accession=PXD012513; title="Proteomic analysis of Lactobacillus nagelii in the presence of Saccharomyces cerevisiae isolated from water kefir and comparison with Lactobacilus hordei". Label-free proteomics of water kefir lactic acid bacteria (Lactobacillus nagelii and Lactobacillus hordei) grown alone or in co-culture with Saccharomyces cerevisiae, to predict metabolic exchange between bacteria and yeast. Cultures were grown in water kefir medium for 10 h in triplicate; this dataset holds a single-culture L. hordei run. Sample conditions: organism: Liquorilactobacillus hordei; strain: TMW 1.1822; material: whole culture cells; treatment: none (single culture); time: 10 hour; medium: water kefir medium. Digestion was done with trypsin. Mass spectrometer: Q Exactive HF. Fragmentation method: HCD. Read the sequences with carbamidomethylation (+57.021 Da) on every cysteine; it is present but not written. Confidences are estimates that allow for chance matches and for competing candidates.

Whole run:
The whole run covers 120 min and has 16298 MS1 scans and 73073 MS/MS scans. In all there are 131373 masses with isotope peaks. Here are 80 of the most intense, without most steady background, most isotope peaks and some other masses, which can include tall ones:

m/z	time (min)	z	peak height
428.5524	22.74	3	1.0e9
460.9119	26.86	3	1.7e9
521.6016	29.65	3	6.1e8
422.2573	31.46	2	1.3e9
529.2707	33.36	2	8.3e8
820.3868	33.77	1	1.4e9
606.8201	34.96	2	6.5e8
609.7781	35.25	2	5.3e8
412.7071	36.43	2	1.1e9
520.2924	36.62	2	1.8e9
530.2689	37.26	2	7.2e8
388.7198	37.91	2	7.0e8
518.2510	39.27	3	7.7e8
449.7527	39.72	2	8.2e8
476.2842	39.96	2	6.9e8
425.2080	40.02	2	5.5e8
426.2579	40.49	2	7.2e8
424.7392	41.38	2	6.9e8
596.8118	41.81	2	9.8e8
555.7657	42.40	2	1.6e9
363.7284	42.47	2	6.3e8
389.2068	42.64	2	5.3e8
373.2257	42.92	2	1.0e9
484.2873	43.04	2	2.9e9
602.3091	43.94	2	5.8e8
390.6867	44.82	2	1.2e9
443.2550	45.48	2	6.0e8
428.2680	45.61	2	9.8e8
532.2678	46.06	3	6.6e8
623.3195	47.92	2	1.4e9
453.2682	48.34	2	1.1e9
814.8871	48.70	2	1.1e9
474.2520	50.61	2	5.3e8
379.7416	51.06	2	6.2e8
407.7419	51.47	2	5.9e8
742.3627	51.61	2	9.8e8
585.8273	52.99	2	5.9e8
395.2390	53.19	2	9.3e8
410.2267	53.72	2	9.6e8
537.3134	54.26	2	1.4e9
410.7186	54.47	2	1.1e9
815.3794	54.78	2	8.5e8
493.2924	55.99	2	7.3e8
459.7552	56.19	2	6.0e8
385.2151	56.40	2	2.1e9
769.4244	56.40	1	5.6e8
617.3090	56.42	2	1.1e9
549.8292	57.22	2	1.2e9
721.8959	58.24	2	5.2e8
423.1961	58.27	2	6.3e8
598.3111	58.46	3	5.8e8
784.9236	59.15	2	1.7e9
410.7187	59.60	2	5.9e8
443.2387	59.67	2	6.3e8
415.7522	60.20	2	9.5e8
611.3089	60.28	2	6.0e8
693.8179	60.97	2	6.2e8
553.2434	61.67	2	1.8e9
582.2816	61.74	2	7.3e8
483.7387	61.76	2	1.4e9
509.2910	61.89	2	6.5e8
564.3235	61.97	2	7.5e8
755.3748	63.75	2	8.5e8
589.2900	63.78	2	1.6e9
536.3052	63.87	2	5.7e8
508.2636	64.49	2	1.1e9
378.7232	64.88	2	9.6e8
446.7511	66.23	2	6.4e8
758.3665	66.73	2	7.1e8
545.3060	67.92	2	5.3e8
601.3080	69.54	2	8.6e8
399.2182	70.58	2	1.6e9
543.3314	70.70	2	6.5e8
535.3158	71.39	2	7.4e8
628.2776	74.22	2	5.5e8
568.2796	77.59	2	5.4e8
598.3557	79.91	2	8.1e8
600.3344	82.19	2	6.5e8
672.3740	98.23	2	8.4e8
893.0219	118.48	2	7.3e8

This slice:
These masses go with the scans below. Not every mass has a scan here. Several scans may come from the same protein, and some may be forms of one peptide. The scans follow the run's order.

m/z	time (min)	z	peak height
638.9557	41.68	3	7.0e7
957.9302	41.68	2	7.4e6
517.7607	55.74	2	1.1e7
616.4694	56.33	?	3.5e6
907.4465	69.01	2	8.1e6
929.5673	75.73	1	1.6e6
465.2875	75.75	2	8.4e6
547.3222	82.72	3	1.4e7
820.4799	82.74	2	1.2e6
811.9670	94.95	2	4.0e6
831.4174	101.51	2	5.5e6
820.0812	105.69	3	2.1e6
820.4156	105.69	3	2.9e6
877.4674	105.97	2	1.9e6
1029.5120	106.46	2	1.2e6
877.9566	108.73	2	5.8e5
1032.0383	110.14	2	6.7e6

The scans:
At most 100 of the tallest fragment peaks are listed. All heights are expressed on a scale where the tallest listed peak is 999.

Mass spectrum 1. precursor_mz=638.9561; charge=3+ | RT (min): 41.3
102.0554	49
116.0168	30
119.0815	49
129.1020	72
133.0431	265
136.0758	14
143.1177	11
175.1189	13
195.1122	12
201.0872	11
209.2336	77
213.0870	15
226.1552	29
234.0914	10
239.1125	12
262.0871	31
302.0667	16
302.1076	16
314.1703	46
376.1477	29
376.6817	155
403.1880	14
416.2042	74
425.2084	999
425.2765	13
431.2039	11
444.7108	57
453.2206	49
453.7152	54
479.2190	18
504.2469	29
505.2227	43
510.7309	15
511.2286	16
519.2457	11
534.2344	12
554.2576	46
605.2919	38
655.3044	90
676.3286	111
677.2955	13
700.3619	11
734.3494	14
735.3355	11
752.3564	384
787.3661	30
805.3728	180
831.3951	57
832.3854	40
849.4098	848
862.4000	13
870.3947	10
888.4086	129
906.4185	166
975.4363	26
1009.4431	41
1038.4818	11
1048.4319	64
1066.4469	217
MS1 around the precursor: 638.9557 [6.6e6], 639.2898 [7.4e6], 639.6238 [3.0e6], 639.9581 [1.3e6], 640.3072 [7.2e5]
Putative IDs:
* GVVCIDEFDKM[Oxidation]TDVDR, probability 90%
Source protein: DNA replication licensing factor MCM3 (MCM3, P24279, Saccharomyces cerevisiae)
Fragment matches:
  102.0554 imm E
  129.1020 a2
  133.0431 imm C(cam)
  175.1189 y1
  195.1122 y3^2+
  416.2042 b4
  504.2469 y4
  605.2919 y5
  862.4000 y7-H2O

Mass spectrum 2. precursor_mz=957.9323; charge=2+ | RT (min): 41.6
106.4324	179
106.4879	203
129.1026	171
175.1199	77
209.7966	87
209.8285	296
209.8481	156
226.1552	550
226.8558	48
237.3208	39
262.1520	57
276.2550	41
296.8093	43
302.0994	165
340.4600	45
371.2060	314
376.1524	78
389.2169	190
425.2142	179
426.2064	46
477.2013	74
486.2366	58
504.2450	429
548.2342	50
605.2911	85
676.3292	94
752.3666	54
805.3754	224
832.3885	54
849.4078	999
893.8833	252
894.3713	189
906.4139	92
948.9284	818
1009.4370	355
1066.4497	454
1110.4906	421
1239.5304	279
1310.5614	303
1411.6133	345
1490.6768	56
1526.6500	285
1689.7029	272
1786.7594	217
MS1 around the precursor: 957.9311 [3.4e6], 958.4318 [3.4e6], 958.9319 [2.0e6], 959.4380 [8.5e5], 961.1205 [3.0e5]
Same neutral mass as scan 1, at another charge and at about the same time. Shared peaks include that scan's y1, y4 and y5.
Putative IDs:
* GVVCIDEFDKM[Oxidation]TDVDR, probability 90%
Source protein: DNA replication licensing factor MCM3 (MCM3, P24279, Saccharomyces cerevisiae)
Fragment matches:
  129.1026 a2
  175.1199 y1
  371.2060 y3-H2O
  389.2169 y3
  486.2366 y4-H2O
  504.2450 y4
  605.2911 y5
  948.9284 parent-H2O^2+
  1310.5614 b11
  1411.6133 b12
  1526.6500 b13

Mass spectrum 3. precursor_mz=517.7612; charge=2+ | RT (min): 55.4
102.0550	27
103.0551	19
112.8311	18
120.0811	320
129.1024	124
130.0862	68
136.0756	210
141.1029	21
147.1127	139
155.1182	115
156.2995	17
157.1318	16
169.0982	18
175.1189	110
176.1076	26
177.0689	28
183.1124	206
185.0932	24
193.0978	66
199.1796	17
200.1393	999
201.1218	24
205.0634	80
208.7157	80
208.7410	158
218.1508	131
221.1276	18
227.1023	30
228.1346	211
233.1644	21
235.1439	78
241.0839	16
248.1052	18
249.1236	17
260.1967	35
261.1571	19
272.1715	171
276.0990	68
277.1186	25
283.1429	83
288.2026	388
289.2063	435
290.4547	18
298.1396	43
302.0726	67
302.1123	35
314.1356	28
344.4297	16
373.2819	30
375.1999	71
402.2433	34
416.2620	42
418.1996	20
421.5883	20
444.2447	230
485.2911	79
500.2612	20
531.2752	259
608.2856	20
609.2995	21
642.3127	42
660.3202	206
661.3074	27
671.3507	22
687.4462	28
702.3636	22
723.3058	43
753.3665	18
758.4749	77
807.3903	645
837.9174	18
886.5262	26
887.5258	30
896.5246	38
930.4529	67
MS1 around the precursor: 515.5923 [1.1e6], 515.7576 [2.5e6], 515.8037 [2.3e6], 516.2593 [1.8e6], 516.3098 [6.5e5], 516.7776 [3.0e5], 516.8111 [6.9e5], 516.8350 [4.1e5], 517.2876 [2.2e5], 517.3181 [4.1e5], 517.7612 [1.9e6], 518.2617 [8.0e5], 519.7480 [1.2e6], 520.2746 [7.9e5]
Putative IDs:
* NLFESPEAK, probability 99%
Source protein: SAM-dependent methyltransferase (BSQ49_08265, A0A3Q8CKK2, Liquorilactobacillus hordei)
Fragment matches:
  102.0550 imm E
  120.0811 imm F
  129.1024 y1-H2O
  130.0862 y1-NH3
  147.1127 y1
  185.0932 internal-SP
  200.1393 a2
  201.1218 y2-NH3
  218.1508 y2
  227.1023 internal-PE
  228.1346 b2
  249.1236 internal-FE-CO
  277.1186 internal-FE
  298.1396 internal-PEA
  314.1356 internal-ESP
  375.1999 b3
  444.2447 y4
  531.2752 y5
  642.3127 y6-H2O
  660.3202 y6
  807.3903 y7

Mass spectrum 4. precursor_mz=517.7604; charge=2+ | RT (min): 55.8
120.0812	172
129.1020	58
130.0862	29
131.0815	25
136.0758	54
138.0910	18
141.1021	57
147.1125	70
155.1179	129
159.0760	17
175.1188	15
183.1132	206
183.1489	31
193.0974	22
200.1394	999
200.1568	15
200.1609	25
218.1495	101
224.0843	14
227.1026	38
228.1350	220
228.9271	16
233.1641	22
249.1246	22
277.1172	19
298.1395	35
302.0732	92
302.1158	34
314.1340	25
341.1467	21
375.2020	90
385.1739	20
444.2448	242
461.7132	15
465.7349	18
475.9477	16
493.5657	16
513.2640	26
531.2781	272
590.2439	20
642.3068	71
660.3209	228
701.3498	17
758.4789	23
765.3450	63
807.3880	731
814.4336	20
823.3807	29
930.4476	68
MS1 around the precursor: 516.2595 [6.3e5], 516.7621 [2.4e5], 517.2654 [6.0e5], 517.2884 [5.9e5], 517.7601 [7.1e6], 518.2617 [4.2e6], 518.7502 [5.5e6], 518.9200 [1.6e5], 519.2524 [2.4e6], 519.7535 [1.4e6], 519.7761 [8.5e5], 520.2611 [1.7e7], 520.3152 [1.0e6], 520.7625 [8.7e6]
The same precursor as scan 3 and at about the same time. Recurring here: scan 3's b2, b3, y1, y2, y4, y5, y6 and y7.
Putative IDs:
* NLFESPEAK, probability 99%
Source protein: SAM-dependent methyltransferase (BSQ49_08265, A0A3Q8CKK2, Liquorilactobacillus hordei)
Fragment matches:
  120.0812 imm F
  129.1020 y1-H2O
  130.0862 y1-NH3
  147.1125 y1
  200.1394 a2
  218.1495 y2
  227.1026 internal-PE
  228.1350 b2
  249.1246 internal-FE-CO
  277.1172 internal-FE
  298.1395 internal-PEA
  314.1340 internal-ESP
  375.2020 b3
  385.1739 internal-SPEA
  444.2448 y4
  513.2640 y5-H2O
  531.2781 y5
  642.3068 y6-H2O
  660.3209 y6
  807.3880 y7

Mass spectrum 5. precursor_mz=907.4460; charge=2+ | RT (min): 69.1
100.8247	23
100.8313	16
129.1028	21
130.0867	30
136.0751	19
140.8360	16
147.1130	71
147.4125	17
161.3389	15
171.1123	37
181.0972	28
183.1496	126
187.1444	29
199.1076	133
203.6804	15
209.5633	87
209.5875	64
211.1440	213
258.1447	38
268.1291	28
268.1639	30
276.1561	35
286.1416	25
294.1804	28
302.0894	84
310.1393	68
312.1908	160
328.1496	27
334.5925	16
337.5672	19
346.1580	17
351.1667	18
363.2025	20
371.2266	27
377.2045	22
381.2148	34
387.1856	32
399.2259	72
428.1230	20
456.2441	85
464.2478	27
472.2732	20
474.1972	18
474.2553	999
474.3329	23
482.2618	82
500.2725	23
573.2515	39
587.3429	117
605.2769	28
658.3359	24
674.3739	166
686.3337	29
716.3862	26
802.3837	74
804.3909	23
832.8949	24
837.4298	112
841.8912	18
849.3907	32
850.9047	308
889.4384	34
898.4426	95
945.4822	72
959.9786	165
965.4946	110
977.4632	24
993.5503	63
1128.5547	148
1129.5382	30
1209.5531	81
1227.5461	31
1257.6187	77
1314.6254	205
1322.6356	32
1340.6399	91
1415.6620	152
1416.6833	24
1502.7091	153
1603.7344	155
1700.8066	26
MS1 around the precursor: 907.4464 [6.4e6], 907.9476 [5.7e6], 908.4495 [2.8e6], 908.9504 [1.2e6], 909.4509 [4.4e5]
Putative IDs:
* LPTSTGEYQYSLPTEK, probability 99%
Source protein: Arginine repressor (argR, A0A3S6QPR3, Liquorilactobacillus hordei)
Fragment matches:
  129.1028 y1-H2O
  130.0867 y1-NH3
  136.0751 imm Y
  147.1130 y1
  171.1123 internal-PT-CO
  181.0972 internal-PT-H2O
  183.1496 a2
  199.1076 internal-PT
  211.1440 b2
  258.1447 y2-H2O
  268.1291 internal-PTS-H2O
  276.1561 y2
  286.1416 internal-PTS
  294.1804 b3-H2O
  310.1393 internal-PTE-H2O
  312.1908 b3
  328.1496 internal-PTE
  371.2266 a4
  377.2045 y3
  381.2148 b4-H2O
  387.1856 internal-PTST
  399.2259 b4
  456.2441 y4-H2O
  474.2553 y4
  482.2618 b5-H2O
  500.2725 b5
  573.2515 internal-PTSTGE
  587.3429 y5
  674.3739 y6
  686.3337 b7
  802.3837 y14^2+
  837.4298 y7
  841.8912 y15-H2O^2+
  849.3907 b8
  850.9047 y15^2+
  898.4426 parent-H2O^2+
  965.4946 y8
  977.4632 b9
  1128.5547 y9
  1209.5531 b11-H2O
  1227.5461 b11
  1257.6187 y10
  1314.6254 y11
  1322.6356 b12-H2O
  1340.6399 b12
  1415.6620 y12
  1502.7091 y13
  1603.7344 y14
  1700.8066 y15

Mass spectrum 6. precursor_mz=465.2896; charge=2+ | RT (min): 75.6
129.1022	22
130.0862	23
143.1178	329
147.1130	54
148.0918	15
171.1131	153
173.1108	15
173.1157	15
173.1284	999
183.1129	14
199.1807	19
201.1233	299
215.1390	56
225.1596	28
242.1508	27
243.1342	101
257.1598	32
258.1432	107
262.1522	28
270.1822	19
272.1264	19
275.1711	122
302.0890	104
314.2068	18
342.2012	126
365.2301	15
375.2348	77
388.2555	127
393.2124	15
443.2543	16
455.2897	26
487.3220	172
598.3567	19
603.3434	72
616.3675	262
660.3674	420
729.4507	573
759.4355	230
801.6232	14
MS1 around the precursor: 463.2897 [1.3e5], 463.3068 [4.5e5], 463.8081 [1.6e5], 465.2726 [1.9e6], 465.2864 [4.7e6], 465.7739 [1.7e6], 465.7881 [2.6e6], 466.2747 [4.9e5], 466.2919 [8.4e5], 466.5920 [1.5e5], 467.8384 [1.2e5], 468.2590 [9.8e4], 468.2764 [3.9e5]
Putative IDs:
* SLLEVIQK, probability 90%
Source protein: SAM-dependent methyltransferase (BSQ49_08265, A0A3Q8CKK2, Liquorilactobacillus hordei)
Fragment matches:
  129.1022 y1-H2O
  130.0862 y1-NH3
  147.1130 y1
  173.1284 a2
  183.1129 b2-H2O
  201.1233 b2
  215.1390 internal-LE-CO
  242.1508 internal-IQ
  243.1342 internal-LE
  257.1598 y2-H2O
  258.1432 y2-NH3
  275.1711 y2
  314.2068 b3
  342.2012 internal-LEV
  365.2301 y6^2+
  388.2555 y3
  443.2543 b4
  455.2897 internal-LLEV
  487.3220 y4
  598.3567 y5-H2O
  616.3675 y5
  729.4507 y6

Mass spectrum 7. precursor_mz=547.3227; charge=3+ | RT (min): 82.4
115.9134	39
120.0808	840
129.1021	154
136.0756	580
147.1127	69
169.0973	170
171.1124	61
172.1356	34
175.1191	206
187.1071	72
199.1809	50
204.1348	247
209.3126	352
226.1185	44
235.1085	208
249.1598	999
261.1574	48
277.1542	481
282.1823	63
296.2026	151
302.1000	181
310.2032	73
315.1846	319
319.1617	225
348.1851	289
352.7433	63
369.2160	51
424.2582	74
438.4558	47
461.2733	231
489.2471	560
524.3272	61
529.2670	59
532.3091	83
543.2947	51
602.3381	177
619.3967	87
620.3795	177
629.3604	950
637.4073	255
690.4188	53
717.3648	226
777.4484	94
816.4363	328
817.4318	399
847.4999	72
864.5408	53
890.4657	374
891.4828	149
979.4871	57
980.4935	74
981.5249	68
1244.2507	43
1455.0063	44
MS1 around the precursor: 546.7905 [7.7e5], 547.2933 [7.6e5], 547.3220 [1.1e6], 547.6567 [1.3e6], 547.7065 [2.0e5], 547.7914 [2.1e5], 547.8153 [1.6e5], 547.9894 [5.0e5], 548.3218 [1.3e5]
Putative IDs:
* QAKPVLLGGFPAISNK, probability 99%
Source protein: SAM-dependent methyltransferase (BSQ49_08265, A0A3Q8CKK2, Liquorilactobacillus hordei)
Fragment matches:
  120.0808 imm F
  129.1021 y1-H2O
  147.1127 y1
  169.0973 internal-PA
  171.1124 internal-LG
  261.1574 y2
  282.1823 internal-PAI
  310.2032 b6-H2O^2+
  315.1846 y6^2+
  348.1851 y3
  369.2160 internal-PAIS
  424.2582 b9-NH3^2+
  461.2733 y4
  524.3272 b5
  532.3091 y5
  619.3967 b6-H2O
  620.3795 b6-NH3
  629.3604 y6
  637.4073 b6
  690.4188 b14^2+
  816.4363 y8-NH3
  847.4999 b9-NH3
  864.5408 b9
  890.4657 y9
Another precursor seems to contribute: IYVDLPGMGK, charge 2, m/z 546.79; its peaks: y2 204.1348, b2 277.1542, y5 489.2471, y6 602.3381, y7 717.3648, y9 979.4871

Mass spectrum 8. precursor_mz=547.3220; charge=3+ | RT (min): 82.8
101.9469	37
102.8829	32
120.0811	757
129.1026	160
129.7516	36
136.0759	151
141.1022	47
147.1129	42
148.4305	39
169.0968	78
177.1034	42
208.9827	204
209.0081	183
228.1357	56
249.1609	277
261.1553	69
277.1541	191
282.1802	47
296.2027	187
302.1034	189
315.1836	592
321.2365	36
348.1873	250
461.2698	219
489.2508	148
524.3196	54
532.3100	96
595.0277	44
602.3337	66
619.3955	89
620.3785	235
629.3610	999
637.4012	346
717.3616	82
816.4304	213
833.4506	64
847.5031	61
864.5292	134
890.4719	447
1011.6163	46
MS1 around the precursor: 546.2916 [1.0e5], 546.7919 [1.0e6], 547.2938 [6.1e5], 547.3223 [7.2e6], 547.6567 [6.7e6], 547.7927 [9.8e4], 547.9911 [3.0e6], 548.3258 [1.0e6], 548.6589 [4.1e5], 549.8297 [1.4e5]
The same precursor as scan 7 and at about the same time. Recurring here: scan 7's y1, y2, y3, y4, y5, y6, y6^2+ and y9.
Putative IDs:
* QAKPVLLGGFPAISNK, probability 99%
Source protein: SAM-dependent methyltransferase (BSQ49_08265, A0A3Q8CKK2, Liquorilactobacillus hordei)
Fragment matches:
  120.0811 imm F
  129.1026 y1-H2O
  141.1022 internal-PA-CO
  147.1129 y1
  169.0968 internal-PA
  228.1357 internal-LGG
  261.1553 y2
  282.1802 internal-PAI
  315.1836 y6^2+
  348.1873 y3
  461.2698 y4
  524.3196 b5
  532.3100 y5
  619.3955 b6-H2O
  620.3785 b6-NH3
  629.3610 y6
  637.4012 b6
  816.4304 y8-NH3
  833.4506 y8
  847.5031 b9-NH3
  864.5292 b9
  890.4719 y9

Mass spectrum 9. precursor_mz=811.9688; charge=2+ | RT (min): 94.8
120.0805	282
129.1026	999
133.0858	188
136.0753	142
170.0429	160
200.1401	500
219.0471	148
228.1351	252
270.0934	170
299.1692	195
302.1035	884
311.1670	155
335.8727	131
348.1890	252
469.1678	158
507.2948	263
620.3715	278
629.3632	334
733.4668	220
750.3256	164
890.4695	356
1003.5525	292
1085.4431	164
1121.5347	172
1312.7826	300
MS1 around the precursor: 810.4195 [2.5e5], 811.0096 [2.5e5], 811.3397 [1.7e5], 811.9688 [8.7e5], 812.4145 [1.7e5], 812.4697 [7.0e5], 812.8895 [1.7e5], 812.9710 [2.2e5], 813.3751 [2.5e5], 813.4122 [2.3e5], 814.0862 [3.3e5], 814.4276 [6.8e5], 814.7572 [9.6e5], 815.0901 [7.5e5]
Compared with scan 8, this peptide measures about 17.02 Da lighter. The peaks in common include scan 8's y3, y6 and y9. Moved by the same mass: that scan's b5 to 507.2948, b6 to 620.3715.
Putative IDs:
* [Gln->pyro-Glu]-QAKPVLLGGFPAISNK, probability 90%
Source protein: SAM-dependent methyltransferase (BSQ49_08265, A0A3Q8CKK2, Liquorilactobacillus hordei)
Fragment matches:
  120.0805 imm F
  129.1026 y1-H2O
  228.1351 internal-LGG
  311.1670 b3
  348.1890 y3
  507.2948 b5
  620.3715 b6
  629.3632 y6
  733.4668 b7
  890.4695 y9
  1003.5525 y10
  1312.7826 y13

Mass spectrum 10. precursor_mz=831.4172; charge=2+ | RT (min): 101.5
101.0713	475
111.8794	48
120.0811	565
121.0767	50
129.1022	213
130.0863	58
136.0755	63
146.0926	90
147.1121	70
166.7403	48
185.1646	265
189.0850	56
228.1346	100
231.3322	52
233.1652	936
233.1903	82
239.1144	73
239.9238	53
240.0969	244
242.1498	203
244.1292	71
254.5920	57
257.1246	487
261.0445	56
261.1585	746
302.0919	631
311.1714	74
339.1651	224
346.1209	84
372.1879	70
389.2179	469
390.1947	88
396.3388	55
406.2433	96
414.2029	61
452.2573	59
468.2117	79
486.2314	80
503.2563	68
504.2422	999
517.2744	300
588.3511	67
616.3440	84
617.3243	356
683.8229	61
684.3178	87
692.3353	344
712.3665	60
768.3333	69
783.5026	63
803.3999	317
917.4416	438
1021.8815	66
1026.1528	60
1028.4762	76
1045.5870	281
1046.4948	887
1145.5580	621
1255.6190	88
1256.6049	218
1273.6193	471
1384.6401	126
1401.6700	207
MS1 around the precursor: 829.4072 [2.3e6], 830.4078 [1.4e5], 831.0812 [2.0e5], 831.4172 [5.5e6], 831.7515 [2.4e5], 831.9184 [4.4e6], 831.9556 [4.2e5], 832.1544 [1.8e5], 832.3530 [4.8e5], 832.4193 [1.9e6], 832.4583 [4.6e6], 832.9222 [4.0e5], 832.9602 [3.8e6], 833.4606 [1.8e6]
Putative IDs:
* FLQQVENWINENK, probability 99%
Source protein: SAM-dependent methyltransferase (BSQ49_08265, A0A3Q8CKK2, Liquorilactobacillus hordei)
Fragment matches:
  101.0713 imm Q
  120.0811 imm F
  129.1022 y1-H2O
  130.0863 y1-NH3
  147.1121 y1
  228.1346 internal-QV
  233.1652 a2
  242.1498 internal-LQ
  244.1292 y2-NH3
  257.1246 internal-QQ
  261.1585 b2
  372.1879 b3-NH3
  389.2179 b3
  390.1947 y3
  486.2314 y4-H2O
  504.2422 y4
  517.2744 b4
  588.3511 a5
  616.3440 b5
  617.3243 y5
  692.3353 y11-H2O^2+
  803.3999 y6
  917.4416 y7
  1028.4762 b8-NH3
  1046.4948 y8
  1145.5580 y9
  1255.6190 b10-NH3
  1256.6049 y10-NH3
  1273.6193 y10
  1384.6401 b11-NH3
  1401.6700 b11

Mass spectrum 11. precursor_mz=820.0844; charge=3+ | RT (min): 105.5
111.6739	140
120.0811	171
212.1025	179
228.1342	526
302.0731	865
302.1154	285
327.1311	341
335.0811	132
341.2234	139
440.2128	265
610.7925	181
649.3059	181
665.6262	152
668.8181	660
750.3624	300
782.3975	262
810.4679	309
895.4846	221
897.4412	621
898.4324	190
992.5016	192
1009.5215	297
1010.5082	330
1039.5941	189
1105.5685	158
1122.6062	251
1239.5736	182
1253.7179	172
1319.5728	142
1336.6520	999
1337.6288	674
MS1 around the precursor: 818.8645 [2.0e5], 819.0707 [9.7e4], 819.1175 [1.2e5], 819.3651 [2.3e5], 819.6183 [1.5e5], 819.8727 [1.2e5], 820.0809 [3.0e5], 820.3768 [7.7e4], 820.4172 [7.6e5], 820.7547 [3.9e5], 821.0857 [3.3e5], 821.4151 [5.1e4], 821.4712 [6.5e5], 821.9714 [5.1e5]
Putative IDs:
* QAHFQGILNLPNDLFTSQESAK, probability 90%
Source protein: SAM-dependent methyltransferase (BSQ49_08265, A0A3Q8CKK2, Liquorilactobacillus hordei)
Fragment matches:
  120.0811 imm F
  212.1025 internal-PN
  228.1342 internal-LN
  327.1311 internal-PND
  440.2128 y8-H2O^2+
  649.3059 y6
  668.8181 y12^2+
  750.3624 y7
  782.3975 b7
  895.4846 b8
  897.4412 y8
  992.5016 b9-NH3
  1009.5215 b9
  1010.5082 y9
  1105.5685 b10-NH3
  1122.6062 b10
  1239.5736 y11
  1336.6520 y12

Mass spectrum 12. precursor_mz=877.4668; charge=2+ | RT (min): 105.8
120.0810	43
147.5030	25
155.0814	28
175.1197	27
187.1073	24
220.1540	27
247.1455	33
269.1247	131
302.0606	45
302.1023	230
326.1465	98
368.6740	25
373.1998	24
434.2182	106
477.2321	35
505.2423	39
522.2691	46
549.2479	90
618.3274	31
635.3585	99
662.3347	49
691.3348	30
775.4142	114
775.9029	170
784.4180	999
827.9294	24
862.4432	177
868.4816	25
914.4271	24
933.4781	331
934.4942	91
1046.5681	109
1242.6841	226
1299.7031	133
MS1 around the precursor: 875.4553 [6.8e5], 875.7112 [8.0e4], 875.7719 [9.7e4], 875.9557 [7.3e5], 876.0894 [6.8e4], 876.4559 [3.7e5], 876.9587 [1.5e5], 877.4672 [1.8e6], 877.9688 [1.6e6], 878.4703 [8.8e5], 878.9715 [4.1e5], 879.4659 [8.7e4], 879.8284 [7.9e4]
Putative IDs:
* VSPGNGPVIASLIDQMR, probability 99%
Source protein: Arginine repressor (argR, A0A3S6QPR3, Liquorilactobacillus hordei)
Fragment matches:
  155.0814 internal-PG
  175.1197 y1
  187.1073 b2
  269.1247 internal-PGN
  326.1465 internal-PGNG
  434.2182 y3
  522.2691 internal-PGNGPV
  549.2479 y4
  662.3347 y5
  691.3348 b8-NH3
  775.4142 y6
  775.9029 y15-NH3^2+
  784.4180 y15^2+
  827.9294 y16^2+
  862.4432 y7
  933.4781 y8
  1046.5681 y9
  1242.6841 y11
  1299.7031 y12

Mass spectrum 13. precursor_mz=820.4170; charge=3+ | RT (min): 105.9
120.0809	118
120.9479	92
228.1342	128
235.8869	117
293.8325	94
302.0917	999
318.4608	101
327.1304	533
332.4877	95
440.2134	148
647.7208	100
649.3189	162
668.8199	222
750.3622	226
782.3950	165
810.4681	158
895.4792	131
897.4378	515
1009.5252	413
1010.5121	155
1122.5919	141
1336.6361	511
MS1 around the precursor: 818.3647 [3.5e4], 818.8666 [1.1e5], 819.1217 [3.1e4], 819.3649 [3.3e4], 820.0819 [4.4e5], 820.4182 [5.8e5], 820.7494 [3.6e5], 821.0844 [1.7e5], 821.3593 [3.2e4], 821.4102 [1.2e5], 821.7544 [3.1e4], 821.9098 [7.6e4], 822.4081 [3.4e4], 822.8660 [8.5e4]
Putative IDs:
* QAHFQGILNLPNDLFTSQESAK with an M+1 precursor, probability 90%
Source protein: SAM-dependent methyltransferase (BSQ49_08265, A0A3Q8CKK2, Liquorilactobacillus hordei)
Fragment matches:
  120.0809 imm F
  228.1342 internal-LN
  327.1304 internal-PND
  440.2134 y8-H2O^2+
  649.3189 y6
  668.8199 y12^2+
  750.3622 y7
  782.3950 b7
  895.4792 b8
  897.4378 y8
  1009.5252 b9
  1010.5121 y9
  1122.5919 b10
  1336.6361 y12

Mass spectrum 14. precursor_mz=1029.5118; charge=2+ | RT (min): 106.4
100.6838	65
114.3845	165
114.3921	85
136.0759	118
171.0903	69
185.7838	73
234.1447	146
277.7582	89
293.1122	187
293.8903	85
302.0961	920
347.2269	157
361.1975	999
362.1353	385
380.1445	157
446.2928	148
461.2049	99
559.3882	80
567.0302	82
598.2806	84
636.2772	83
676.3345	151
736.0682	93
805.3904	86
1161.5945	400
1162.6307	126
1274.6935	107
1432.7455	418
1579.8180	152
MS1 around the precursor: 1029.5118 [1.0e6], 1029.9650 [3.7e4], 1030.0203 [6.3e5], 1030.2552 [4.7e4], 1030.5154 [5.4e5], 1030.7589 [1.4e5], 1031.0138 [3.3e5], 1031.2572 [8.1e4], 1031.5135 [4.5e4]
Putative IDs:
* YESVFGTLGDDDTVLVISK, probability 99%
Source protein: Arginine repressor (argR, A0A3S6QPR3, Liquorilactobacillus hordei)
Fragment matches:
  136.0759 imm Y
  234.1447 y2
  293.1122 b2
  347.2269 y3
  362.1353 b3-H2O
  380.1445 b3
  446.2928 y4
  461.2049 b4-H2O
  559.3882 y5
  1161.5945 y11
  1274.6935 y12
  1432.7455 y14
  1579.8180 y15

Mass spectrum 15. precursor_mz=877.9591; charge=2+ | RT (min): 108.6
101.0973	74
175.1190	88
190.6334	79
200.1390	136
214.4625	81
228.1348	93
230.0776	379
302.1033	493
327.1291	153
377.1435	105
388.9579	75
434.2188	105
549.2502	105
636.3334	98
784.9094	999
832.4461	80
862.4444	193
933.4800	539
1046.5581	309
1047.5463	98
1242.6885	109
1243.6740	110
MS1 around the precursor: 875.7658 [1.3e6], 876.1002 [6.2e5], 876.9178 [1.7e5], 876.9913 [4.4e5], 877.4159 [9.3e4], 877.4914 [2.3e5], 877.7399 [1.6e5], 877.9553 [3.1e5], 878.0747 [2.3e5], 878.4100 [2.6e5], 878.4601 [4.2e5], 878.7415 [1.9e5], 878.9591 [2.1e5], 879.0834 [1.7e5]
Compared with scan 12, this peptide measures about 0.98 Da heavier. Recurring here: scan 12's y1, y3, y4, y7, y8, y9 and y11. Shifted by that mass, divided by the ion's charge: that scan's y15^2+ to 784.9094.
Putative IDs:
* VSPGN[Deamidated]GPVIASLIDQMR, probability 90%
Source protein: Arginine repressor (argR, A0A3S6QPR3, Liquorilactobacillus hordei)
Fragment matches:
  175.1190 y1
  230.0776 internal-GN[Deamidated]G
  327.1291 internal-PGN[Deamidated]G
  434.2188 y3
  549.2502 y4
  784.9094 y15^2+
  862.4444 y7
  933.4800 y8
  1046.5581 y9
  1242.6885 y11

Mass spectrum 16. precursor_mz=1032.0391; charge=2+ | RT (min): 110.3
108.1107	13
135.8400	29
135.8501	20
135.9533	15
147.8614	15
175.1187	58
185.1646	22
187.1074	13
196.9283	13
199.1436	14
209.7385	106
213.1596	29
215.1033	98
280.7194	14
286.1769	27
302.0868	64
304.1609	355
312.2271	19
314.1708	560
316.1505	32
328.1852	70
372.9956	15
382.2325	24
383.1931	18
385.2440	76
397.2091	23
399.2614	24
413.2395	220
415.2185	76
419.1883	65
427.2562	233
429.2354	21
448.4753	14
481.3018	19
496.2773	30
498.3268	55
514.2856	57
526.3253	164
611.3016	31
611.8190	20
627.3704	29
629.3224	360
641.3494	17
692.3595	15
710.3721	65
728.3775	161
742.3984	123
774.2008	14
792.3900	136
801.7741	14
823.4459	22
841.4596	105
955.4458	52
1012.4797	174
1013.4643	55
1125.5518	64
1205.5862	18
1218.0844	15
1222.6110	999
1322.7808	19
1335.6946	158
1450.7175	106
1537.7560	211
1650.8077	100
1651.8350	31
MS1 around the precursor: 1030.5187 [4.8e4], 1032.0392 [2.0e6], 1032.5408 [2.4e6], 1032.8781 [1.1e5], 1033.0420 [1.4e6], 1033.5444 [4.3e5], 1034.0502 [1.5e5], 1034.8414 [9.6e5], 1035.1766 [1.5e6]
Putative IDs:
* VDVVLSDLPIGYYPIDER, probability 99%
Source protein: SAM-dependent methyltransferase (BSQ49_08265, A0A3Q8CKK2, Liquorilactobacillus hordei)
Fragment matches:
  175.1187 y1
  185.1646 internal-VL-CO
  187.1074 a2
  199.1436 internal-VV
  213.1596 internal-VL
  215.1033 b2
  286.1769 a3
  304.1609 y2
  312.2271 internal-VVL
  314.1708 b3
  316.1505 internal-LSD
  385.2440 a4
  399.2614 internal-VVLS
  413.2395 b4
  415.2185 internal-VLSD
  419.1883 y3
  427.2562 internal-DVVL
  429.2354 internal-LSDL
  498.3268 a5
  526.3253 b5
  611.8190 y10^2+
  629.3224 y5
  710.3721 b7-H2O
  728.3775 b7
  792.3900 y6
  823.4459 b8-H2O
  841.4596 b8
  955.4458 y7
  1012.4797 y8
  1125.5518 y9
  1205.5862 y10-NH3
  1222.6110 y10
  1335.6946 y11
  1450.7175 y12
  1537.7560 y13
  1650.8077 y14

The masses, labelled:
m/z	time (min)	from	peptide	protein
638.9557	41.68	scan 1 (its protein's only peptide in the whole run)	GVVCIDEFDKM[Oxidation]TDVDR	MCM3 (rests on one peptide)
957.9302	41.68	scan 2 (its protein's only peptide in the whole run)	GVVCIDEFDKM[Oxidation]TDVDR	MCM3 (rests on one peptide)
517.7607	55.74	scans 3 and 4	NLFESPEAK	SAM-dependent methyltransferase (A0A3Q8CKK2)
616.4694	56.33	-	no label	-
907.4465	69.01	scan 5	LPTSTGEYQYSLPTEK	argR
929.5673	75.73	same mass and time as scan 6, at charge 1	SLLEVIQK	SAM-dependent methyltransferase (A0A3Q8CKK2)
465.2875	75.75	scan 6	SLLEVIQK	SAM-dependent methyltransferase (A0A3Q8CKK2)
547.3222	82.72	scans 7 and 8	QAKPVLLGGFPAISNK	SAM-dependent methyltransferase (A0A3Q8CKK2)
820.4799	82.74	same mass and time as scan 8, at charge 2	QAKPVLLGGFPAISNK	SAM-dependent methyltransferase (A0A3Q8CKK2)
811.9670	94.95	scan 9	[Gln->pyro-Glu]-QAKPVLLGGFPAISNK	SAM-dependent methyltransferase (A0A3Q8CKK2)
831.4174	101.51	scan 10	FLQQVENWINENK	SAM-dependent methyltransferase (A0A3Q8CKK2)
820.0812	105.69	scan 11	QAHFQGILNLPNDLFTSQESAK	SAM-dependent methyltransferase (A0A3Q8CKK2)
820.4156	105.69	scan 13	QAHFQGILNLPNDLFTSQESAK with an M+1 precursor	SAM-dependent methyltransferase (A0A3Q8CKK2)
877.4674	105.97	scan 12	VSPGNGPVIASLIDQMR	argR
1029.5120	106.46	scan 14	YESVFGTLGDDDTVLVISK	argR
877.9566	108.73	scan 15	VSPGN[Deamidated]GPVIASLIDQMR	argR
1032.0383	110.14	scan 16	VDVVLSDLPIGYYPIDER	SAM-dependent methyltransferase (A0A3Q8CKK2)

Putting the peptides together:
- Scans 3, 4, 6, 7, 8, 9, 10, 11, 13 and 16: 6 peptides of SAM-dependent methyltransferase (BSQ49_08265, A0A3Q8CKK2, Liquorilactobacillus hordei). These scans cover residues 193-210, 250-288, 302-317 and 323-335 of its 335 residues.
- Scans 5, 12, 14 and 15: 3 peptides of Arginine repressor (argR, A0A3S6QPR3, Liquorilactobacillus hordei). These scans cover residues 53-68 and 98-133 of its 150 residues.